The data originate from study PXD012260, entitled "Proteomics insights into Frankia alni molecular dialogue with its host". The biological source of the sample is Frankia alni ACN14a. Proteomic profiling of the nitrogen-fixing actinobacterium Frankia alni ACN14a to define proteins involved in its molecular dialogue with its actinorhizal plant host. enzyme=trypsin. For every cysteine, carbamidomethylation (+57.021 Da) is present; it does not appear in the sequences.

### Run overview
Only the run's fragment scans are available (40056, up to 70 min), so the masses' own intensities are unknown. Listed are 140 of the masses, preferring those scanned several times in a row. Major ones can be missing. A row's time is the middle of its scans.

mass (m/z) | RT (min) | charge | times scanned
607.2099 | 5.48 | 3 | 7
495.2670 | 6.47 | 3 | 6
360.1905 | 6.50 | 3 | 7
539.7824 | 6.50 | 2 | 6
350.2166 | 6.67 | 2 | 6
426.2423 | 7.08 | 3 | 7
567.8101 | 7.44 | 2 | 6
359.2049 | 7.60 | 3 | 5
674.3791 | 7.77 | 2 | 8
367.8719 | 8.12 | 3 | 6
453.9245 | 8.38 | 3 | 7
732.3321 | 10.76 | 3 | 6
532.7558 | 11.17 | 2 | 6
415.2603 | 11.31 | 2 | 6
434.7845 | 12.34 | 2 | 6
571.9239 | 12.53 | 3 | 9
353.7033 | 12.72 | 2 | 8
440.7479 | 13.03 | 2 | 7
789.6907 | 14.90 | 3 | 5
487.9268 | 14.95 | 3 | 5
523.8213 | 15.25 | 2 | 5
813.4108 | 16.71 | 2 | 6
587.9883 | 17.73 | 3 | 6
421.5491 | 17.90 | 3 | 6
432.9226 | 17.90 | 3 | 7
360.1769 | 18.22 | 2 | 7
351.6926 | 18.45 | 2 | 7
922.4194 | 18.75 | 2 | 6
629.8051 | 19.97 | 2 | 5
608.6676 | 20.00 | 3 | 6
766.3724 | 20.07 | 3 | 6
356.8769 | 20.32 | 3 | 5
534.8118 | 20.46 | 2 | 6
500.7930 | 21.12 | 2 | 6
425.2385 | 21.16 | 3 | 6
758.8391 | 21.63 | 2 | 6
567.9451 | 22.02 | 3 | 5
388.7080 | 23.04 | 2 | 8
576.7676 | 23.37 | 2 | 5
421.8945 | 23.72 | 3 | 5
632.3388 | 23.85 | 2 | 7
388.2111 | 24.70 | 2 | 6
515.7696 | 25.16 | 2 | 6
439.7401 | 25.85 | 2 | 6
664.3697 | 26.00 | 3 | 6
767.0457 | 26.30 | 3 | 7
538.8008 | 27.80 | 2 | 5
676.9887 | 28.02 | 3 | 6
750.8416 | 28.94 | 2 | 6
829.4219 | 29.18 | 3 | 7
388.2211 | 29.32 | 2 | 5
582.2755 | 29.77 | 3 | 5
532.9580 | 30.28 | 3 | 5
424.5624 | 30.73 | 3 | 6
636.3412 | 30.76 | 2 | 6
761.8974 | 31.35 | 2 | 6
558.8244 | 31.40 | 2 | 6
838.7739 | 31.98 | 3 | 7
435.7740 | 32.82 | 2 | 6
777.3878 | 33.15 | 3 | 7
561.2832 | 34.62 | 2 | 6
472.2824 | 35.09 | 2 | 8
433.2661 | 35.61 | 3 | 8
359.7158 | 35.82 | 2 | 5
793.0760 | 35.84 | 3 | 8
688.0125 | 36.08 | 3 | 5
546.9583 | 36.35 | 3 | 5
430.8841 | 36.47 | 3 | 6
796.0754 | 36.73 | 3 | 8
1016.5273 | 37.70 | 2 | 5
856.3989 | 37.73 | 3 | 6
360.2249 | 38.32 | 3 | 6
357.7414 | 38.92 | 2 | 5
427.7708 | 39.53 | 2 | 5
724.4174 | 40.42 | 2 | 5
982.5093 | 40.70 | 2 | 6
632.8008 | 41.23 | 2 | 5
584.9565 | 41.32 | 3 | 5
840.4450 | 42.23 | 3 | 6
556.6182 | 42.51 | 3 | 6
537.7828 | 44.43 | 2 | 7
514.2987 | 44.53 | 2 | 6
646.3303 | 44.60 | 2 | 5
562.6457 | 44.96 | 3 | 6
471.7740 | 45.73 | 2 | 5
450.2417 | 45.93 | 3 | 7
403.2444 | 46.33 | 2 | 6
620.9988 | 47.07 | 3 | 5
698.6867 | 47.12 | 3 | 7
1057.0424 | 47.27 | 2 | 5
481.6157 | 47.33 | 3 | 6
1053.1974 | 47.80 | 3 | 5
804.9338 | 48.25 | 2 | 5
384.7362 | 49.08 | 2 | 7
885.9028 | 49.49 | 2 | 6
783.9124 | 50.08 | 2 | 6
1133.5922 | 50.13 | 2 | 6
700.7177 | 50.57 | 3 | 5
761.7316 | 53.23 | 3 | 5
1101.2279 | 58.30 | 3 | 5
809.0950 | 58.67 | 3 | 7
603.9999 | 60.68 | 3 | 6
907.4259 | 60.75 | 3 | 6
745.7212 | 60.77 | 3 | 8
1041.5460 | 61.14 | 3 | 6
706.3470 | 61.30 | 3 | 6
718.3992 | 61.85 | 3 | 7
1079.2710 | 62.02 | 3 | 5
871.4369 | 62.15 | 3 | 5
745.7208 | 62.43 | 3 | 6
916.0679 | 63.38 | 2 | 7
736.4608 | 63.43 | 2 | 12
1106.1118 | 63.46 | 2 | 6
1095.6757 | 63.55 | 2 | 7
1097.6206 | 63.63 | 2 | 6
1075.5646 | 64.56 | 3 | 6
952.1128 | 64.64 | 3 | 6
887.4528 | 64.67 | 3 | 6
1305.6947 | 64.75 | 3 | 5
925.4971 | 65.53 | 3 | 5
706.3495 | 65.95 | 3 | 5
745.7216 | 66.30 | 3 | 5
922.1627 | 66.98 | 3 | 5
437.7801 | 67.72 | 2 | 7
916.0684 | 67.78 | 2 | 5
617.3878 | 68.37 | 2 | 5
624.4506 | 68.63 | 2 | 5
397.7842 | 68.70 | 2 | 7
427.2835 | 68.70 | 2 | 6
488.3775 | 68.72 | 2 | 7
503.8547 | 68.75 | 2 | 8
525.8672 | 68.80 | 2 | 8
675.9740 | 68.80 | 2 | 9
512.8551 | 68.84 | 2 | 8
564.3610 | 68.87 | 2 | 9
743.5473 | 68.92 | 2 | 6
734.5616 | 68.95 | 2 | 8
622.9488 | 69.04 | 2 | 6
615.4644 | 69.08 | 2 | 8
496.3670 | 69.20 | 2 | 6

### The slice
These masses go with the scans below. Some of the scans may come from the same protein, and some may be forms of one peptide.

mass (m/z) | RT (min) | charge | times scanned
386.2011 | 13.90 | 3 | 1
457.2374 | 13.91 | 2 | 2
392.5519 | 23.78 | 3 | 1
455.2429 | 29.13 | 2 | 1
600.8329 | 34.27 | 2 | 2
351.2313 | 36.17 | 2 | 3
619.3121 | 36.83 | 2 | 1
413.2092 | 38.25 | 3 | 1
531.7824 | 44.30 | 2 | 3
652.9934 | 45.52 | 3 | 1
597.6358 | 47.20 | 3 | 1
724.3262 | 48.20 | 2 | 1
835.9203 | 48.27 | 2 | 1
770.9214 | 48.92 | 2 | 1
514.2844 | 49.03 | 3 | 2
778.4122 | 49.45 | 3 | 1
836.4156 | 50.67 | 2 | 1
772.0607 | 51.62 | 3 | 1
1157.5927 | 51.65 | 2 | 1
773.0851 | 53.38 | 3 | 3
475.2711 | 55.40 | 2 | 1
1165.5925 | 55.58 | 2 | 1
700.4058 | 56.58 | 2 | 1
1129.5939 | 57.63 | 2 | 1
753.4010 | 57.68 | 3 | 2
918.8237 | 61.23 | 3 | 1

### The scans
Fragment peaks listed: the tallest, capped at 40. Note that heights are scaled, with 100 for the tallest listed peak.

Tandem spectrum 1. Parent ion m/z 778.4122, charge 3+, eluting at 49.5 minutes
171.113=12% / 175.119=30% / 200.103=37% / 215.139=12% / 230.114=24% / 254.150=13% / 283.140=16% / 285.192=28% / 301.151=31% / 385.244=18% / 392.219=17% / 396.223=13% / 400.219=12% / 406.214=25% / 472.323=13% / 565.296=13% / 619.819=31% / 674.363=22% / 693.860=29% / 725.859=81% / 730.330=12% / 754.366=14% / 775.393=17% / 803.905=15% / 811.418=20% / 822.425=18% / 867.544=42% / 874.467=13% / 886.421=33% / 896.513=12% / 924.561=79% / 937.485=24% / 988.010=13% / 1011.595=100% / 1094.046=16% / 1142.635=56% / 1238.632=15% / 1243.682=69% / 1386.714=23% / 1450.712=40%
Proposed peptide: TAGAVTLVAVPDGPVVGVHM[Oxidation]VGDR (probable, 90%)
Protein: Dihydrolipoyl dehydrogenase (lpdA, Q0RFF4)
Annotation:
mz,ion
175.119,y1
230.114,b3
254.150,internal GPV
283.140,b4-H2O
301.151,b4
385.244,internal AVTL
400.219,b5
565.296,internal PDGPVV
619.819,y12 2+
693.860,y14-CH4SO 2+
725.859,y14 2+
730.330,y6
775.393,y15 2+
822.425,y8-CH4SO
886.421,y8
1238.632,y12
1386.714,y14-CH4SO
1450.712,y14
Looks chimeric with: AAGLTMSGPNAIVVVR (2+), giving b3 200.103, y4 472.323, y8 867.544, y9 924.561, y10 1011.595, y11 1142.635, y12 1243.682

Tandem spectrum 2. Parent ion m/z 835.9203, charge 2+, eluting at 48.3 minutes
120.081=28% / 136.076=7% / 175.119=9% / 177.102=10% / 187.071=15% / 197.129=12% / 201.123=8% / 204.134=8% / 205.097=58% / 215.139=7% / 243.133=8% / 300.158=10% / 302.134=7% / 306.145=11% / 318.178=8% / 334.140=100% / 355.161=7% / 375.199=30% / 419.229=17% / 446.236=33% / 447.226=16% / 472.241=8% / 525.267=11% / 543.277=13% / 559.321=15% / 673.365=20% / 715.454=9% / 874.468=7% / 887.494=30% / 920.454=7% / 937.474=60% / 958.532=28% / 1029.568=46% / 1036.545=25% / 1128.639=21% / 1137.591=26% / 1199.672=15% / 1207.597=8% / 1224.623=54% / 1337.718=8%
Proposed peptide: FGEISTVTYNLAGNGK (secure, 99%)
Protein: Dihydrolipoyl dehydrogenase (lpdA, Q0RFF4)
Annotation:
mz,ion
120.081,imm(F)
136.076,imm(Y)
177.102,a2
187.071,internal GE
201.123,internal IS
204.134,y2
205.097,b2
215.139,internal EI-CO
243.133,internal EI
300.158,internal GEI
306.145,a3
318.178,y3
334.140,b3
375.199,y4
419.229,a4
446.236,y5
447.226,b4
559.321,y6
673.365,y7
920.454,y9-NH3
937.474,y9
1036.545,y10
1137.591,y11
1207.597,b11-H2O
1224.623,y12
1337.718,y13
Looks chimeric with: AVTEAAVAAGDVVVATAR (2+), giving y1 175.119, b5 472.241, b6 543.277, y9 887.494, y10 958.532, y11 1029.568, y12 1128.639, y13 1199.672

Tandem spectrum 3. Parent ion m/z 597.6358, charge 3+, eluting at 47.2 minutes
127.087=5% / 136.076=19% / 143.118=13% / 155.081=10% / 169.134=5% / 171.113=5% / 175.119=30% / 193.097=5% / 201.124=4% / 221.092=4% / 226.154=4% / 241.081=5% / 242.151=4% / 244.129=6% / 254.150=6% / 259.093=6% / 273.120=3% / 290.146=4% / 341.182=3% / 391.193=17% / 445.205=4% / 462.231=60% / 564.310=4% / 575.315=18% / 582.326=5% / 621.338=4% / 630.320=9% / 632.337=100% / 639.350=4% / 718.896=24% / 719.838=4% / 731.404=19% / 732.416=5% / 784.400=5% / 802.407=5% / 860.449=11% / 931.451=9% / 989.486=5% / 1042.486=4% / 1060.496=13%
Proposed peptide: GPVSAGLGYEEVGIATDR (secure, 99%)
Protein: Dihydrolipoyl dehydrogenase (lpdA, Q0RFF4)
Annotation:
mz,ion
127.087,a2
136.076,imm(Y)
143.118,internal GL-CO
155.081,b2
171.113,internal GL
175.119,y1
193.097,internal GY-CO
221.092,internal GY
226.154,a3
241.081,internal EE-H2O
242.151,internal AGL
254.150,b3
259.093,internal EE
273.120,y2-NH3
290.146,y2
341.182,b4
391.193,y3
445.205,y4-NH3
462.231,y4
564.310,b7-H2O
575.315,y5
582.326,b7
621.338,b8-H2O
632.337,y6
639.350,b8
731.404,y7
784.400,b9-H2O
802.407,b9
860.449,y8
931.451,b10
989.486,y9
1042.486,b11-H2O
1060.496,b11

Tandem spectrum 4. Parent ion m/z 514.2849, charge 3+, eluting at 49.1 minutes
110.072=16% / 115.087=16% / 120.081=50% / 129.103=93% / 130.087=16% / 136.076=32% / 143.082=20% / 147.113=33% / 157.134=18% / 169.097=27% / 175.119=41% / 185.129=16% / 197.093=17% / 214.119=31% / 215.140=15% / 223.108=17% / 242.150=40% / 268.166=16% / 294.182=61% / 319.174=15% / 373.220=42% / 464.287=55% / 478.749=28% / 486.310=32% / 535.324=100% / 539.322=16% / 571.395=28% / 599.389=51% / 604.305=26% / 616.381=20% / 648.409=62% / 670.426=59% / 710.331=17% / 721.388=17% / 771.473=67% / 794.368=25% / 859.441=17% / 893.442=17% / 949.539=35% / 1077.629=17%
Proposed peptide: VNSYKDSVIAGLFK (secure, 99%)
Protein: Dihydrolipoyl dehydrogenase (lpdA, Q0RFF4)
Annotation:
mz,ion
120.081,imm(F)
129.103,y1-H2O
130.087,y1-NH3
136.076,imm(Y)
147.113,y1
157.134,internal IA-CO
185.129,internal IA
197.093,b2-NH3
214.119,b2
242.150,internal IAG
268.166,y5 2+
294.182,y2
464.287,y4
535.324,y5
539.322,y10 2+
648.409,y6
721.388,y13 2+
794.368,b7
893.442,b8
949.539,y9
1077.629,y10
Looks chimeric with: AALTALLPTR (2+), giving b2 143.082, y1 175.119, y3 373.220, y5 599.389, y6 670.426, y7 771.473

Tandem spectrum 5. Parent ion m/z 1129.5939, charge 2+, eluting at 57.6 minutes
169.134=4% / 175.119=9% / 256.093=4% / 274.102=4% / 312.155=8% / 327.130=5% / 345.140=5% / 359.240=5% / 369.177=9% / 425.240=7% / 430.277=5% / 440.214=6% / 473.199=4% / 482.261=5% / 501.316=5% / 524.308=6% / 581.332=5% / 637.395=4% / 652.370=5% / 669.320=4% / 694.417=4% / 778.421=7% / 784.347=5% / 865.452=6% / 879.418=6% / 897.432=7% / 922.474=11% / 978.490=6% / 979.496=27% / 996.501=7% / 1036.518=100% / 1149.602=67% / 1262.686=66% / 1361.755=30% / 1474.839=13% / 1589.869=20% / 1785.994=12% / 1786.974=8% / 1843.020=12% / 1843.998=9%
Proposed peptide: ADSAAGPVDLVILGGGSGGYAAALR (secure, 99%)
Protein: Dihydrolipoyl dehydrogenase (lpdA, Q0RFF4)
Annotation:
mz,ion
175.119,y1
256.093,b3-H2O
274.102,b3
312.155,internal PVD
327.130,b4-H2O
345.140,b4
359.240,y3
369.177,internal GPVD
425.240,internal PVDL
430.277,y4
473.199,b6
501.316,y5
524.308,internal PVDLV
637.395,internal PVDLVI
669.320,b8
778.421,y8
784.347,b9
865.452,y9
879.418,b10-H2O
897.432,b10
922.474,y10
978.490,b11-H2O
979.496,y11
996.501,b11
1036.518,y12
1149.602,y13
1262.686,y14
1361.755,y15
1474.839,y16
1589.869,y17
1785.994,y19
1843.020,y20

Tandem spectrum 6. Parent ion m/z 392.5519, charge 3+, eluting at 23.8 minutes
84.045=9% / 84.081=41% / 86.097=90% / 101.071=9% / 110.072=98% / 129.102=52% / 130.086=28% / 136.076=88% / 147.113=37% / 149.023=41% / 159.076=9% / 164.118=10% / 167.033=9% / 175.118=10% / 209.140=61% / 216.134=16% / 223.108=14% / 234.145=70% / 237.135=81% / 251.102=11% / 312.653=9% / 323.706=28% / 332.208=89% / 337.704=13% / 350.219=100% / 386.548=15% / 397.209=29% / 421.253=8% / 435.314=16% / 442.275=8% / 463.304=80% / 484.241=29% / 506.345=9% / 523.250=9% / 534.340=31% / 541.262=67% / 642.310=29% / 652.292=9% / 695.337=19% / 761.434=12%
Proposed peptide: HVLLATGSYSK (secure, 99%)
Protein: Dihydrolipoyl dehydrogenase (lpdA, Q0RFF4)
Annotation:
mz,ion
84.081,imm(K-NH3)
86.097,imm(L/I)
110.072,imm(H)
129.102,y1-H2O
130.086,y1-NH3
136.076,imm(Y)
147.113,y1
159.076,internal TG
209.140,a2
216.134,y2-H2O
223.108,internal SY-CO
234.145,y2
237.135,b2
251.102,internal SY
312.653,y6-H2O 2+
332.208,b3-H2O
337.704,b7-H2O 2+
350.219,b3
386.548,p-H2O 3+
397.209,y3
463.304,b4
484.241,y4
506.345,a5
523.250,y5-H2O
534.340,b5
541.262,y5
642.310,y6
695.337,y7-H2O
761.434,b8-H2O

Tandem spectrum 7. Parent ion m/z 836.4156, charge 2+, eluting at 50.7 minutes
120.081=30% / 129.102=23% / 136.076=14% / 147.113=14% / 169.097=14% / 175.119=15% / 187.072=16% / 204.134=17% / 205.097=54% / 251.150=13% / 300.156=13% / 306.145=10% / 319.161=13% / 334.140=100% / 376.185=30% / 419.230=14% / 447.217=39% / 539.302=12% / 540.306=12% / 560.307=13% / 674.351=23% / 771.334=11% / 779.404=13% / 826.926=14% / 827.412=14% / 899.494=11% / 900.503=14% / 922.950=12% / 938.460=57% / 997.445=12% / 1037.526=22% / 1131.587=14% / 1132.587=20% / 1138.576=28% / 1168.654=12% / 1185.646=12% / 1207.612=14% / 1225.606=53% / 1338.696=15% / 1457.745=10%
Compared with scan 2, the neutral mass is about 0.99 Da heavier. Recurring here: that scan's b2, b3 and y2. Moved by the same mass: that scan's y3 to 319.161, y4 to 376.185, y6 to 560.307, y7 to 674.351, y9 to 938.460.
Proposed peptide: FGEISTVTYNLAGN[Deamidated]GK (secure, 99%)
Protein: Dihydrolipoyl dehydrogenase (lpdA, Q0RFF4)
Annotation:
mz,ion
120.081,imm(F)
129.102,y1-H2O
136.076,imm(Y)
147.113,y1
187.072,internal GE
204.134,y2
205.097,b2
300.156,internal GEI
306.145,a3
319.161,y3
334.140,b3
376.185,y4
560.307,y6
674.351,y7
827.412,p-H2O 2+
938.460,y9
1037.526,y10
1138.576,y11
1207.612,b11-H2O
1225.606,b11
1338.696,y13

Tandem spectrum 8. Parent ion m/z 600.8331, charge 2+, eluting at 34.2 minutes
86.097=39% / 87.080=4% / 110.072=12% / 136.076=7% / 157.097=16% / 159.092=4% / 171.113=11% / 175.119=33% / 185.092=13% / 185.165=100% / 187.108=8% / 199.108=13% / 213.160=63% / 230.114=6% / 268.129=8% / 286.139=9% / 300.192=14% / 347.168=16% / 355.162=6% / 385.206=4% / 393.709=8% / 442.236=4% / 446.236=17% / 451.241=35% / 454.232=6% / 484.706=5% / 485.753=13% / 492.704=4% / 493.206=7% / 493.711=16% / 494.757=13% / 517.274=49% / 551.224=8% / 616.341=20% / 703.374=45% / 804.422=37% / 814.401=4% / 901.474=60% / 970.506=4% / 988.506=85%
Proposed peptide: LVSPTSVAVGDR (secure, 99%)
Protein: Dihydrolipoyl dehydrogenase (lpdA, Q0RFF4)
Annotation:
mz,ion
86.097,imm(L/I)
157.097,internal VG
171.113,internal VA
175.119,y1
185.092,internal SP
185.165,a2
187.108,internal VS
199.108,internal PT
213.160,b2
268.129,internal SPT-H2O
286.139,internal SPT
300.192,b3
347.168,y3
385.206,internal VSPT
393.709,y8-H2O 2+
442.236,y9-H2O 2+
446.236,y4
451.241,y9 2+
485.753,y10-H2O 2+
494.757,y10 2+
517.274,y5
616.341,y6
703.374,y7
804.422,y8
901.474,y9
988.506,y10

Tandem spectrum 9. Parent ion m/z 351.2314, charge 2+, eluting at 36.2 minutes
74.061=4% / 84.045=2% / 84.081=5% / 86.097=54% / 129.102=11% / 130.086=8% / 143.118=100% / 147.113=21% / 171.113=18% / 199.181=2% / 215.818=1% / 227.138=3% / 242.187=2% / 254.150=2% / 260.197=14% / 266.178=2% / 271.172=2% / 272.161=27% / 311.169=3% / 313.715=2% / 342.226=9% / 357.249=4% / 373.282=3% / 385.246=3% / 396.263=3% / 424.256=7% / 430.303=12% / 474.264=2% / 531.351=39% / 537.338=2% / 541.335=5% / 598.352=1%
Proposed peptide: GLTGLIK (secure, 98%)
Protein: Dihydrolipoyl dehydrogenase (lpdA, Q0RFF4)
Annotation:
mz,ion
74.061,imm(T)
84.081,imm(K-NH3)
86.097,imm(L/I)
129.102,y1-H2O
130.086,y1-NH3
143.118,a2
147.113,y1
171.113,b2
242.187,y2-H2O
254.150,b3-H2O
260.197,y2
266.178,y5 2+
272.161,b3
311.169,b4-H2O
313.715,y6-H2O 2+
342.226,p-H2O 2+
373.282,y3
385.246,internal LTGL
424.256,b5-H2O
430.303,y4
531.351,y5
537.338,b6-H2O

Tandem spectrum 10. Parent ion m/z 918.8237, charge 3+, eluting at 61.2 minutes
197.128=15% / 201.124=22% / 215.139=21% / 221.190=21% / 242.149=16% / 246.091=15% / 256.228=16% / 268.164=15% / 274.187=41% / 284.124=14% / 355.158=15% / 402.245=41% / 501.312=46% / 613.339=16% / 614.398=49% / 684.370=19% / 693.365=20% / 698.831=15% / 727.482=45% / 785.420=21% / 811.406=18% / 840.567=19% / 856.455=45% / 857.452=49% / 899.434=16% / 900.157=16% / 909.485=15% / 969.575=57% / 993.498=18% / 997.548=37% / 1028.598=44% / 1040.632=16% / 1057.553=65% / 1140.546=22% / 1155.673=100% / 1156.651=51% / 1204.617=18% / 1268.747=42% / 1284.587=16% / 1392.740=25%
Proposed peptide: TTDHGVTVSLESGTTIDAELLLVAVGR (probable, 90%)
Protein: Dihydrolipoyl dehydrogenase (lpdA, Q0RFF4)
Annotation:
mz,ion
402.245,y4
501.312,y5
614.398,y6
727.482,y7
811.406,b8
840.567,y8
993.498,b10-H2O
1040.632,y10
1140.546,b11
1155.673,y11
1268.747,y12
1284.587,b13

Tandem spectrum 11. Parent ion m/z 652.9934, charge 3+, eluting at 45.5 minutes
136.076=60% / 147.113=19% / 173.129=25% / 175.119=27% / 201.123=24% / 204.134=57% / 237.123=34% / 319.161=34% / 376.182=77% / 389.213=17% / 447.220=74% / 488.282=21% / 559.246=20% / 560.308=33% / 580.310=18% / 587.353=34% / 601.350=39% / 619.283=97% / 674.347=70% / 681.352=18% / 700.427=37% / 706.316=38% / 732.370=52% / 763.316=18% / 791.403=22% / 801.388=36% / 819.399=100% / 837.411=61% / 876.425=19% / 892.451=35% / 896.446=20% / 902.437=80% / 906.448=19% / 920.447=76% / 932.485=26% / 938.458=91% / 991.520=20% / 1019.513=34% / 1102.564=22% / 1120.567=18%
Against scan 7, this peptide measures about 285.14 Da heavier. Shared peaks include scan 7's y1, y2, y3, y4, y6, y7 and y9. Moved by the same mass: scan 7's b3 to 619.283 (b5 here).
Proposed peptide: ERFGEISTVTYNLAGN[Deamidated]GK (secure, 98%)
Protein: Dihydrolipoyl dehydrogenase (lpdA, Q0RFF4)
Annotation:
mz,ion
136.076,imm(Y)
147.113,y1
173.129,internal IS-CO
201.123,internal IS
204.134,y2
319.161,y3
376.182,y4
447.220,y5
560.308,y6
619.283,b5
674.347,y7
732.370,b6
791.403,b14 2+
801.388,b7-H2O
819.399,b7
837.411,y8
892.451,a8
902.437,b8-H2O
920.447,b8
938.458,y9
991.520,a9
1019.513,b9
1120.567,b10

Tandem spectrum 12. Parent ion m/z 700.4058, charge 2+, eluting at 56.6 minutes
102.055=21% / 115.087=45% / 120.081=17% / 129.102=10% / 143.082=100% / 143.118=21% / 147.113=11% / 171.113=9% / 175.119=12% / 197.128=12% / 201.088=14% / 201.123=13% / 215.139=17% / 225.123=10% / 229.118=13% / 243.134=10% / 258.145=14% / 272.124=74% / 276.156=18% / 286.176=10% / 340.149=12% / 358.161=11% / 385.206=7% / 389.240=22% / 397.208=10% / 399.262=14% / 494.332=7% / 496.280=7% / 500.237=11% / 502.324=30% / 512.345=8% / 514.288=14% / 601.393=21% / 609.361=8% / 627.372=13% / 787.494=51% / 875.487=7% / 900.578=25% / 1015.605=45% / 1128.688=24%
Proposed peptide: AAELDLSVVLIEK (secure, 99%)
Protein: Dihydrolipoyl dehydrogenase (lpdA, Q0RFF4)
Annotation:
mz,ion
102.055,imm(E)
115.087,a2
129.102,y1-H2O
143.082,b2
147.113,y1
201.088,internal AE
201.123,internal LS
215.139,internal EL-CO
225.123,internal EL-H2O
229.118,internal LD
243.134,internal EL
258.145,y2-H2O
272.124,b3
276.156,y2
286.176,internal SVV
340.149,internal ELD-H2O
358.161,internal ELD
385.206,b4
389.240,y3
399.262,internal LSVV
500.237,b5
502.324,y4
601.393,y5
787.494,y7
900.578,y8
1015.605,y9
1128.688,y10

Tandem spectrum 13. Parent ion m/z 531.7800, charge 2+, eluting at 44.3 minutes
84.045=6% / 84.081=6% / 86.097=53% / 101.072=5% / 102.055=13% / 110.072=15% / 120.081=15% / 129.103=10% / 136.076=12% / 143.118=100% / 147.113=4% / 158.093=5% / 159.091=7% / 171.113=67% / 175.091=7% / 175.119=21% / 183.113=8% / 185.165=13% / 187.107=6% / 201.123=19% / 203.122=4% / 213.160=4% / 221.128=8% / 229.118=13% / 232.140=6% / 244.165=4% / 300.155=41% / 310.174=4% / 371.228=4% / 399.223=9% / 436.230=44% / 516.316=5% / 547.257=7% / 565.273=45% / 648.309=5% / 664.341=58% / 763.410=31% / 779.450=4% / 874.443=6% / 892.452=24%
Proposed peptide: GIEVVEGFGR (probable, 90%)
Protein: Dihydrolipoyl dehydrogenase (lpdA, Q0RFF4)
Annotation:
mz,ion
84.045,imm(E-H2O)
86.097,imm(L/I)
102.055,imm(E)
120.081,imm(F)
143.118,a2
158.093,y1-NH3
171.113,b2
175.119,y1
201.123,internal EV-CO
229.118,internal EV
232.140,y2
300.155,b3
371.228,a4
399.223,b4
436.230,y4
547.257,y5-H2O
565.273,y5
664.341,y6
763.410,y7
874.443,y8-H2O
892.452,y8

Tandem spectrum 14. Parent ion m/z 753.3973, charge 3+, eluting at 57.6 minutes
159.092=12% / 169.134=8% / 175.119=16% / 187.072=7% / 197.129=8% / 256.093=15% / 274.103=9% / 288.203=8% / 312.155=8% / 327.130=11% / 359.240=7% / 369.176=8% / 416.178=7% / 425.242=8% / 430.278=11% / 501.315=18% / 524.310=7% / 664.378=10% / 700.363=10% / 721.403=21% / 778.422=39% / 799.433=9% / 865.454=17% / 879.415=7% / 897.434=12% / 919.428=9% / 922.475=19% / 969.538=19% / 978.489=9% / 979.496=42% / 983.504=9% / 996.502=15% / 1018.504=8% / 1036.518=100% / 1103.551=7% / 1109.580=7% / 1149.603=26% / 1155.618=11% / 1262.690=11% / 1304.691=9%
The same neutral mass as scan 5, in a different charge state and at about the same time. Shared peaks include that scan's y5, y8, y9, y10, y11, y12, y13 and y14.
Proposed peptide: ADSAAGPVDLVILGGGSGGYAAALR (secure, 99%)
Protein: Dihydrolipoyl dehydrogenase (lpdA, Q0RFF4)
Annotation:
mz,ion
169.134,internal PV-CO
175.119,y1
187.072,b2
197.129,internal PV
256.093,b3-H2O
274.103,b3
288.203,y2
312.155,internal PVD
327.130,b4-H2O
359.240,y3
369.176,internal GPVD
416.178,b5
425.242,internal PVDL
430.278,y4
501.315,y5
524.310,internal PVDLV
664.378,y6
721.403,y7
778.422,y8
865.454,y9
879.415,b10-H2O
897.434,b10
922.475,y10
978.489,b11-H2O
979.496,y11
996.502,b11
1018.504,y12-H2O
1036.518,y12
1109.580,b12
1149.603,y13
1262.690,y14

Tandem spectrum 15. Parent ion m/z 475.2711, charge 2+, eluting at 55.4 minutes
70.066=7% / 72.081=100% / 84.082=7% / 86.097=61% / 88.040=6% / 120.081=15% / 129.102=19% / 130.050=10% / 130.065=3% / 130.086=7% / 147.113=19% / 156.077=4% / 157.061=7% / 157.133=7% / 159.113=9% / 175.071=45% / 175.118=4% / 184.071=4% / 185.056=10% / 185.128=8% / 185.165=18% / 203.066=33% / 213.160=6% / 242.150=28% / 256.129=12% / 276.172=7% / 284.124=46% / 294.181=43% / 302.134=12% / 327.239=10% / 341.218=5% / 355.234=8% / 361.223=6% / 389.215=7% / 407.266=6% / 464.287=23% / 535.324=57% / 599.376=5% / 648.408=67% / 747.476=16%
Compared with scan 4, the neutral mass is about 591.31 Da lighter. Shared peaks include scan 4's y1, y2, y4, y5 and y6. Moved by the same mass: scan 4's b7 to 203.066 (b2 here), b8 to 302.134 (b3 here).
Proposed peptide: DSVIAGLFK (secure, 99%)
Protein: Dihydrolipoyl dehydrogenase (lpdA, Q0RFF4)
Annotation:
mz,ion
72.081,imm(V)
84.082,imm(K-NH3)
86.097,imm(L/I)
88.040,a1
120.081,imm(F)
129.102,y1-H2O
130.086,y1-NH3
147.113,y1
157.133,internal IA-CO
175.071,a2
185.056,b2-H2O
185.128,internal IA
185.165,internal VI-CO
203.066,b2
213.160,internal VI
242.150,internal IAG
276.172,y2-H2O
284.124,b3-H2O
294.181,y2
302.134,b3
341.218,internal VIAG
355.234,internal IAGL
389.215,internal AGLF
407.266,y3
464.287,y4
535.324,y5
648.408,y6
747.476,y7

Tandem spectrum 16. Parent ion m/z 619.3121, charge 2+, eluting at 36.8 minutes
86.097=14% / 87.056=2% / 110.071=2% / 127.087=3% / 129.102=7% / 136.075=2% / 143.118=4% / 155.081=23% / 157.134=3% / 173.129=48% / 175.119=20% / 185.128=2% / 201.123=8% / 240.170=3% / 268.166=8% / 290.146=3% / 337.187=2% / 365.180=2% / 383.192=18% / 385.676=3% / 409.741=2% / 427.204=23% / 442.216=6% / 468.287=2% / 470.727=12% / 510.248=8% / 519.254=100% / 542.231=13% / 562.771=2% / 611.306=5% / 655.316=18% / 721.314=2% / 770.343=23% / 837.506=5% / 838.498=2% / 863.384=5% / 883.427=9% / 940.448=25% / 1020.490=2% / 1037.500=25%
Proposed peptide: SLPGLDIDHDR (secure, 99%)
Protein: Dihydrolipoyl dehydrogenase (lpdA, Q0RFF4)
Annotation:
mz,ion
86.097,imm(L/I)
110.071,imm(H)
127.087,internal PG-CO
155.081,internal PG
173.129,a2
175.119,y1
201.123,b2
268.166,internal LPG
290.146,y2
337.187,b4-H2O
383.192,internal PGLD
385.676,y6 2+
427.204,y3
442.216,y7 2+
470.727,y8 2+
510.248,y9-H2O 2+
519.254,y9 2+
542.231,y4
611.306,internal PGLDID
655.316,y5
770.343,y6
883.427,y7
940.448,y8
1037.500,y9

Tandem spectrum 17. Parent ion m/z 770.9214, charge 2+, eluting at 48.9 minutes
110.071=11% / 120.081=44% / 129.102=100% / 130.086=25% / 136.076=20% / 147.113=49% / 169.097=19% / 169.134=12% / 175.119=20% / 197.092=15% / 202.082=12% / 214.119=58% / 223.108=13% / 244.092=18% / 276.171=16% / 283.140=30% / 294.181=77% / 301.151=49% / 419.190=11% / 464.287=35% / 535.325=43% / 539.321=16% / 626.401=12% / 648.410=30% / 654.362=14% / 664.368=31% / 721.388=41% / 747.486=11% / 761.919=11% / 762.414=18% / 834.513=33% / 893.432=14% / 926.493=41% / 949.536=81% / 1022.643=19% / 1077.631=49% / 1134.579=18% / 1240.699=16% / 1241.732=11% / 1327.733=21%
Same neutral mass as scan 4, in a different charge state and at about the same time. Shared peaks include scan 4's y2, y4, y5, y6, y9, y10, y10 2+ and y13 2+.
Proposed peptide: VNSYKDSVIAGLFK (secure, 99%)
Protein: Dihydrolipoyl dehydrogenase (lpdA, Q0RFF4)
Annotation:
mz,ion
120.081,imm(F)
129.102,y1-H2O
130.086,y1-NH3
136.076,imm(Y)
147.113,y1
197.092,b2-NH3
202.082,internal NS
214.119,b2
276.171,y2-H2O
283.140,b3-H2O
294.181,y2
301.151,b3
464.287,y4
535.325,y5
539.321,y10 2+
648.410,y6
664.368,y12 2+
721.388,y13 2+
761.919,p-H2O 2+
762.414,p-NH3 2+
834.513,y8
893.432,b8
949.536,y9
1077.631,y10
1134.579,b11
1240.699,y11
1327.733,y12

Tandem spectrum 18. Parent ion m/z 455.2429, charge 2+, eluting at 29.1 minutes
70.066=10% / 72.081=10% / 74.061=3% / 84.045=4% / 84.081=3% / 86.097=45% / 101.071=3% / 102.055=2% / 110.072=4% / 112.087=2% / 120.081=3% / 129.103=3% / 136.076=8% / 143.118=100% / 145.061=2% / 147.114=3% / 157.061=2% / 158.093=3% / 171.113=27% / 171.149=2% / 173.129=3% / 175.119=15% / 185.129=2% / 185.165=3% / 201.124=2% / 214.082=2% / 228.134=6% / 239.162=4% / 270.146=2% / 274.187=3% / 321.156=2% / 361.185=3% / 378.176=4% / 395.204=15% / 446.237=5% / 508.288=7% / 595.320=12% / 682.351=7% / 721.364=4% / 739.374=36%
Proposed peptide: GLGSSIGYR (secure, 99%)
Protein: VWFA domain-containing protein (FRAAL2157, Q0RNT0)
Annotation:
mz,ion
86.097,imm(L/I)
112.087,imm(R-NH3)
136.076,imm(Y)
143.118,a2
145.061,internal GS
158.093,y1-NH3
171.113,b2
173.129,internal SI-CO
175.119,y1
201.124,internal SI
228.134,b3
321.156,y2-NH3
361.185,y7-H2O 2+
378.176,y3-NH3
395.204,y3
446.237,p-H2O 2+
508.288,y4
595.320,y5
682.351,y6
721.364,y7-H2O
739.374,y7

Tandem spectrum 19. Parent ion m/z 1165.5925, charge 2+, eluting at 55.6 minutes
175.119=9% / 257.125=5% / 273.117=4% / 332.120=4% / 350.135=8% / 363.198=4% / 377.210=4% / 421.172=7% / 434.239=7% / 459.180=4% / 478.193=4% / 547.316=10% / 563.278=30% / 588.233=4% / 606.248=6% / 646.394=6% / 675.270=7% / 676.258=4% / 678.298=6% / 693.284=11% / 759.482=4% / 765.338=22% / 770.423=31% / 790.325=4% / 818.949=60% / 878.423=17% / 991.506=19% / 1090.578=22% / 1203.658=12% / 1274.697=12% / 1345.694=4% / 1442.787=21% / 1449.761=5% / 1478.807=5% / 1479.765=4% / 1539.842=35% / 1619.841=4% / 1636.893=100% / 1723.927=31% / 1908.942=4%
Proposed peptide: FSDAGQSPPPAAIVLLSDGETTR isolated at M+1 (secure, 99%)
Protein: VWFA domain-containing protein (FRAAL2157, Q0RNT0)
Annotation:
mz,ion
175.119,y1
257.125,internal AGQ
350.135,b3
421.172,b4
434.239,internal PPPAA
478.193,b5
563.278,y5
606.248,b6
675.270,b7-H2O
676.258,b7-NH3
693.284,b7
765.338,y7
770.423,y15 2+
818.949,y16 2+
878.423,y8
991.506,y9
1090.578,y10
1203.658,y11
1274.697,y12
1442.787,y14
1539.842,y15
1636.893,y16
1723.927,y17

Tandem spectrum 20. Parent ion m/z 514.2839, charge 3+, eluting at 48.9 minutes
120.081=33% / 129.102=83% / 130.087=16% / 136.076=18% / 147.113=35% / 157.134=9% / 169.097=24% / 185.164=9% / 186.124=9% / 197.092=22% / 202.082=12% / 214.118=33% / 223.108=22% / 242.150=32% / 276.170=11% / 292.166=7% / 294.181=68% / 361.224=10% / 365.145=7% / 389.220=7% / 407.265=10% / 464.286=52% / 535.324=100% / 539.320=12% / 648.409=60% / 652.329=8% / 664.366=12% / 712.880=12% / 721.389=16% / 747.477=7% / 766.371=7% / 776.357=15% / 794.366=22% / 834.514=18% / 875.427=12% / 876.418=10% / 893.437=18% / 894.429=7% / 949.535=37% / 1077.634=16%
The same neutral mass as scan 17, at another charge and at about the same time. The peaks in common include scan 17's y5, y6, y8, y9, y10, y10 2+, y12 2+ and y13 2+.
Proposed peptide: VNSYKDSVIAGLFK (secure, 99%)
Protein: Dihydrolipoyl dehydrogenase (lpdA, Q0RFF4)
Annotation:
mz,ion
120.081,imm(F)
129.102,y1-H2O
130.087,y1-NH3
136.076,imm(Y)
147.113,y1
186.124,a2
197.092,b2-NH3
202.082,internal NS
214.118,b2
242.150,internal IAG
276.170,y2-H2O
292.166,internal YK
294.181,y2
365.145,internal NSY
389.220,internal AGLF
407.265,y3
464.286,y4
535.324,y5
539.320,y10 2+
648.409,y6
664.366,y12 2+
712.880,y13-NH3 2+
721.389,y13 2+
747.477,y7
766.371,a7
776.357,b7-H2O
794.366,b7
834.514,y8
875.427,b8-H2O
876.418,b8-NH3
893.437,b8
949.535,y9
1077.634,y10

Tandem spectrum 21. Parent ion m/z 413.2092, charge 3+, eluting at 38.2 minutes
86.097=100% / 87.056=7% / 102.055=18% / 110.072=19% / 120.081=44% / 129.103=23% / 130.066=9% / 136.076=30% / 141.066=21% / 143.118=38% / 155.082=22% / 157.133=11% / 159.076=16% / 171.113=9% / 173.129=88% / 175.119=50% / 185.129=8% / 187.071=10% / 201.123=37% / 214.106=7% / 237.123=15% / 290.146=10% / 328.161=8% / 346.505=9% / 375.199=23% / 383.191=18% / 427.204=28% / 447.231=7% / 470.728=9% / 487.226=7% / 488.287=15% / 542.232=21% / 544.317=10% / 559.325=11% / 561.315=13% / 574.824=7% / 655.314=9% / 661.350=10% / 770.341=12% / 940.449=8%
The same neutral mass as scan 16, at another charge. Shared peaks include that scan's y1, y2, y3, y4, y5, y6, y8 and y8 2+.
Proposed peptide: SLPGLDIDHDR (secure, 99%)
Protein: Dihydrolipoyl dehydrogenase (lpdA, Q0RFF4)
Annotation:
mz,ion
86.097,imm(L/I)
110.072,imm(H)
143.118,internal GL-CO
155.082,internal PG
171.113,internal GL
173.129,a2
175.119,y1
201.123,b2
214.106,y3 2+
290.146,y2
328.161,y5 2+
346.505,y9 3+
383.191,internal PGLD
427.204,y3
470.728,y8 2+
542.232,y4
655.314,y5
770.341,y6
940.449,y8

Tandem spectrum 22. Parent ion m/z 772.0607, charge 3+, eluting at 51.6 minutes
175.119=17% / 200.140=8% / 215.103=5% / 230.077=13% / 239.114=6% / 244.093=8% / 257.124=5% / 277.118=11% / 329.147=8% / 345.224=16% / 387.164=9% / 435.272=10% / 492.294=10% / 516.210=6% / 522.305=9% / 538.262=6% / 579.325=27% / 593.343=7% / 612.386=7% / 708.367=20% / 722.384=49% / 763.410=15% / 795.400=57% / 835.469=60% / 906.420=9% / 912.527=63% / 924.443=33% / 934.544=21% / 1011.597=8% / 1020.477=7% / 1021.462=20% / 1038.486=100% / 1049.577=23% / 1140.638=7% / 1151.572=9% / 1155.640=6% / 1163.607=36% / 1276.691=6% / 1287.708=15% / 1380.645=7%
Proposed peptide: ALLHSAEIVDNINESESFGIR (secure, 99%)
Protein: Dihydrolipoyl dehydrogenase (lpdA, Q0RFF4)
Annotation:
mz,ion
175.119,y1
215.103,internal VD
230.077,internal DN
244.093,internal NE
329.147,internal VDN
345.224,y3
435.272,b4
492.294,y4
522.305,b5
579.325,y5
593.343,b6
708.367,y6
722.384,b7
795.400,y7
835.469,b8
924.443,y8
934.544,b9
1020.477,y9-H2O
1021.462,y9-NH3
1038.486,y9
1151.572,y10
1163.607,b11
1276.691,b12
1380.645,y12

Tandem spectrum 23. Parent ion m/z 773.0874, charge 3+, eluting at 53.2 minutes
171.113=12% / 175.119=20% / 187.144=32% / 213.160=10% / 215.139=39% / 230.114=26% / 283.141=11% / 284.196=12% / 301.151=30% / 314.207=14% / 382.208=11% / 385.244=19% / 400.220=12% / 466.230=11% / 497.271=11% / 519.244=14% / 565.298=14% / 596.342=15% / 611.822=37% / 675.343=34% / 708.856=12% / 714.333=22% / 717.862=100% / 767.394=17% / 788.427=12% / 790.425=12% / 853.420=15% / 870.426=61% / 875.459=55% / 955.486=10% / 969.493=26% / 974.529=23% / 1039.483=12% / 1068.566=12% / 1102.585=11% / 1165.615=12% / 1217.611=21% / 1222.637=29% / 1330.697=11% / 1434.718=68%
Compared with scan 1, the neutral mass is about 15.97 Da lighter. Recurring here: that scan's b3, b4, b5 and y1. Moved by the same mass, divided by the ion's charge: scan 1's y12 to 1222.637, y12 2+ to 611.822, y14 to 1434.718, y14 2+ to 717.862, y15 2+ to 767.394.
Proposed peptide: TAGAVTLVAVPDGPVVGVHMVGDR (probable, 90%)
Protein: Dihydrolipoyl dehydrogenase (lpdA, Q0RFF4)
Annotation:
mz,ion
171.113,internal AV
175.119,y1
187.144,internal TL-CO
213.160,internal LV
215.139,internal TL
230.114,b3
283.141,b4-H2O
284.196,internal LVA
301.151,b4
314.207,internal VTL
382.208,b5-H2O
385.244,internal AVTL
400.220,b5
466.230,internal PDGPV
565.298,internal PDGPVV
596.342,b7-H2O
611.822,y12 2+
708.856,y14-H2O 2+
714.333,y6
717.862,y14 2+
767.394,y15 2+
870.426,y8
969.493,y9
1068.566,y10
1165.615,y11
1222.637,y12
1434.718,y14

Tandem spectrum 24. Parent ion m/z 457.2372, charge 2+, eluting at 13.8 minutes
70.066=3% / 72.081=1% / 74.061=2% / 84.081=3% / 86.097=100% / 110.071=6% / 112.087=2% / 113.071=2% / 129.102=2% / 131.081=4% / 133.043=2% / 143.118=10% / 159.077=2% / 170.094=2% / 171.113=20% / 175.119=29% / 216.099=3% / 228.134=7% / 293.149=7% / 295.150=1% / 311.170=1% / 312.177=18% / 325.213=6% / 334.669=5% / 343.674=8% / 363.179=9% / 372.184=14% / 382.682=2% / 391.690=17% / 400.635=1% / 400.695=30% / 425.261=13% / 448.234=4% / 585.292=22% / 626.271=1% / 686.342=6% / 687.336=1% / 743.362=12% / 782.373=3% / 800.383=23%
Proposed peptide: LGGTCLHR (secure, 99%)
Protein: Dihydrolipoyl dehydrogenase (lpdA, Q0RFF4)
Annotation:
mz,ion
74.061,imm(T)
86.097,imm(L/I)
110.071,imm(H)
112.087,imm(R-NH3)
131.081,internal GT-CO
133.043,imm(C(cam))
143.118,a2
159.077,internal GT
171.113,b2
175.119,y1
216.099,internal GGT
228.134,b3
293.149,y4 2+
295.150,y2-NH3
311.170,b4-H2O
312.177,y2
334.669,y5-H2O 2+
343.674,y5 2+
363.179,y6-H2O 2+
372.184,y6 2+
391.690,y7-H2O 2+
400.695,y7 2+
425.261,y3
448.234,p-H2O 2+
585.292,y4
686.342,y5
743.362,y6
782.373,y7-H2O
800.383,y7

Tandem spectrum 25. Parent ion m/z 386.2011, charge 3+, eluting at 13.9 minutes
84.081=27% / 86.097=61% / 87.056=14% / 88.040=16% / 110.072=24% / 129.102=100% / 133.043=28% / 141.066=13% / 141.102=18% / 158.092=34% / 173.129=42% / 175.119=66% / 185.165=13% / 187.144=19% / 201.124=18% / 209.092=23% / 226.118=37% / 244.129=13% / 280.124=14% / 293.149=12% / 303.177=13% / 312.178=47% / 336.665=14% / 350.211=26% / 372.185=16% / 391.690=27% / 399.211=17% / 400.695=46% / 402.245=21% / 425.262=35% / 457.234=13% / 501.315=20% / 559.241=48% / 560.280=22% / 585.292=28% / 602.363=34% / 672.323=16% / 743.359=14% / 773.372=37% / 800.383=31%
Against scan 24, this peptide measures about 243.12 Da heavier. The peaks in common include scan 24's y2, y3, y4, y4 2+, y6, y6 2+, y7 and y7 2+.
Proposed peptide: DKLGGTCLHR (secure, 99%)
Protein: Dihydrolipoyl dehydrogenase (lpdA, Q0RFF4)
Annotation:
mz,ion
84.081,imm(K-NH3)
86.097,imm(L/I)
88.040,a1
110.072,imm(H)
133.043,imm(C(cam))
158.092,y1-NH3
175.119,y1
226.118,b2-H2O
244.129,b2
293.149,y4 2+
312.178,y2
372.185,y6 2+
391.690,y7-H2O 2+
400.695,y7 2+
425.262,y3
457.234,y8 2+
585.292,y4
743.359,y6
800.383,y7
Looks chimeric with: NATVTICHSR (3+), giving y3 399.211, y4 559.241, y5 672.323, y6 773.372

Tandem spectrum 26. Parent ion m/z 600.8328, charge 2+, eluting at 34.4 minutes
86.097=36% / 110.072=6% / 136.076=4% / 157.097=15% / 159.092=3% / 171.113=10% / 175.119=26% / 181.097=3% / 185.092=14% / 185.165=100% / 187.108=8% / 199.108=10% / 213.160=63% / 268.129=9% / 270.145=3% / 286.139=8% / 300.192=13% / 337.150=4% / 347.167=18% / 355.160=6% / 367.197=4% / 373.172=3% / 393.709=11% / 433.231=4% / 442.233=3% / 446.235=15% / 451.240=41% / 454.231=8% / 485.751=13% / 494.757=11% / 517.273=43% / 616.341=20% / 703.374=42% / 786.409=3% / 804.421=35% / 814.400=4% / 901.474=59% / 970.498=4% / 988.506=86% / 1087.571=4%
Same precursor as scan 8 and at about the same time. Shared peaks include that scan's y5, y6, y7, y8, y9, y9 2+, y10 and y10 2+.
Proposed peptide: LVSPTSVAVGDR (secure, 99%)
Protein: Dihydrolipoyl dehydrogenase (lpdA, Q0RFF4)
Annotation:
mz,ion
86.097,imm(L/I)
157.097,internal VG
171.113,internal VA
175.119,y1
181.097,internal PT-H2O
185.092,internal SP
185.165,a2
187.108,internal VS
199.108,internal PT
213.160,b2
268.129,internal SPT-H2O
286.139,internal SPT
300.192,b3
347.167,y3
373.172,internal SPTS
393.709,y8-H2O 2+
442.233,y9-H2O 2+
446.235,y4
451.240,y9 2+
485.751,y10-H2O 2+
494.757,y10 2+
517.273,y5
616.341,y6
703.374,y7
786.409,y8-H2O
804.421,y8
901.474,y9
970.498,y10-H2O
988.506,y10
1087.571,y11

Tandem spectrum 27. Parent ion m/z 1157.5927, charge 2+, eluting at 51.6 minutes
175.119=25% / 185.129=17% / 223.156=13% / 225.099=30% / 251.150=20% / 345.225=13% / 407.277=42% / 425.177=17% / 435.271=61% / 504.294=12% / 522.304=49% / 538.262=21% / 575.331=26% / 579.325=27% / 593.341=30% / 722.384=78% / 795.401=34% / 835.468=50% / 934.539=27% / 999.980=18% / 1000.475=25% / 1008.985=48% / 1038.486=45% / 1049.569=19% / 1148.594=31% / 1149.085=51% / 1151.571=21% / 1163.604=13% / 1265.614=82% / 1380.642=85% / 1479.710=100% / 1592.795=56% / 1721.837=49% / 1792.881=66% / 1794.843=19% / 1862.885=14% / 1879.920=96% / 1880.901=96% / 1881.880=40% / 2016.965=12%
The same neutral mass as scan 22, at another charge and at about the same time. Recurring here: scan 22's b11, y1, y3, y5, y7, y9, y10 and y12.
Proposed peptide: ALLHSAEIVDNINESESFGIR (secure, 99%)
Protein: Dihydrolipoyl dehydrogenase (lpdA, Q0RFF4)
Annotation:
mz,ion
175.119,y1
185.129,b2
223.156,internal LH-CO
225.099,internal HS
251.150,internal LH
345.225,y3
407.277,a4
425.177,internal HSAE
435.271,b4
504.294,b5-H2O
522.304,b5
575.331,b6-H2O
579.325,y5
593.341,b6
722.384,b7
795.401,y7
835.468,b8
934.539,b9
999.980,y18-H2O 2+
1000.475,y18-NH3 2+
1008.985,y18 2+
1038.486,y9
1049.569,b10
1148.594,p-H2O 2+
1149.085,p-NH3 2+
1151.571,y10
1163.604,b11
1265.614,y11
1380.642,y12
1479.710,y13
1592.795,y14
1721.837,y15
1792.881,y16
1862.885,y17-NH3
1879.920,y17
2016.965,y18

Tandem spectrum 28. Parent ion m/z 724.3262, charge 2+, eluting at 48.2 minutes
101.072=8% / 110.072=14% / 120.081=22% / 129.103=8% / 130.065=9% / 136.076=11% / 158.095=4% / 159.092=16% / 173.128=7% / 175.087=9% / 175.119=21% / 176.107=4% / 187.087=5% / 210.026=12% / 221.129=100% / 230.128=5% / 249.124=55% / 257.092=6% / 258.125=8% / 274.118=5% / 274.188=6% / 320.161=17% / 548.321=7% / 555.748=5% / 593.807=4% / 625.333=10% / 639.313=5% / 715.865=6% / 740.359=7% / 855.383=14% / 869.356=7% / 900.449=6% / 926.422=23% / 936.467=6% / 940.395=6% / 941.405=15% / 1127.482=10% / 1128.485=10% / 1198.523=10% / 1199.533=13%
Proposed peptide: unknown

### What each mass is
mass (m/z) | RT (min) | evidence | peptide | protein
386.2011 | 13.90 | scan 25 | DKLGGTCLHR | lpdA
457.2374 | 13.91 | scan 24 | LGGTCLHR | lpdA
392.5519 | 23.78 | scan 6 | HVLLATGSYSK | lpdA
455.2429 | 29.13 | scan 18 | GLGSSIGYR | VWFA domain-containing protein (Q0RNT0)
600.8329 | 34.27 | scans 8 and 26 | LVSPTSVAVGDR | lpdA
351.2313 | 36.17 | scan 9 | GLTGLIK | lpdA
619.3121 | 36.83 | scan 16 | SLPGLDIDHDR | lpdA
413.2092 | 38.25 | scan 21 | SLPGLDIDHDR | lpdA
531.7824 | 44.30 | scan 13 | GIEVVEGFGR | lpdA
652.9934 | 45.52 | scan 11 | ERFGEISTVTYNLAGN[Deamidated]GK | lpdA
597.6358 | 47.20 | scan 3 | GPVSAGLGYEEVGIATDR | lpdA
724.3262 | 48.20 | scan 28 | no label | -
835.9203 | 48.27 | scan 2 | FGEISTVTYNLAGNGK | lpdA
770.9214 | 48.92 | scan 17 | VNSYKDSVIAGLFK | lpdA
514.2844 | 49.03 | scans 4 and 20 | VNSYKDSVIAGLFK | lpdA
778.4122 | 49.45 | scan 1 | TAGAVTLVAVPDGPVVGVHM[Oxidation]VGDR | lpdA
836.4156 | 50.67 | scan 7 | FGEISTVTYNLAGN[Deamidated]GK | lpdA
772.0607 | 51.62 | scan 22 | ALLHSAEIVDNINESESFGIR | lpdA
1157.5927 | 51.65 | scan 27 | ALLHSAEIVDNINESESFGIR | lpdA
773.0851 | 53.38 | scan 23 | TAGAVTLVAVPDGPVVGVHMVGDR | lpdA
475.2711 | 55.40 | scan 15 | DSVIAGLFK | lpdA
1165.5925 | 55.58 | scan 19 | FSDAGQSPPPAAIVLLSDGETTR isolated at M+1 | VWFA domain-containing protein (Q0RNT0)
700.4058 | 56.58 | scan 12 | AAELDLSVVLIEK | lpdA
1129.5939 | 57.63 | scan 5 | ADSAAGPVDLVILGGGSGGYAAALR | lpdA
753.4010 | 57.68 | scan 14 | ADSAAGPVDLVILGGGSGGYAAALR | lpdA
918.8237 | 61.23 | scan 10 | TTDHGVTVSLESGTTIDAELLLVAVGR | lpdA

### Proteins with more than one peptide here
- Scans 1, 2, 3, 4, 5, 6, 7, 8, 9, 10, 11, 12, 13, 14, 15, 16, 17, 20, 21, 22, 23, 24, 25, 26 and 27: 17 peptides of Dihydrolipoyl dehydrogenase (lpdA, Q0RFF4). These scans cover residues 2-49, 56-76, 87-107, 110-131, 137-158, 241-285, 363-380 and 386-409 of its 460 residues.
- Scans 18 and 19: 2 peptides of VWFA domain-containing protein (FRAAL2157, Q0RNT0). These scans cover residues 184-206 and 278-286 of its 319 residues.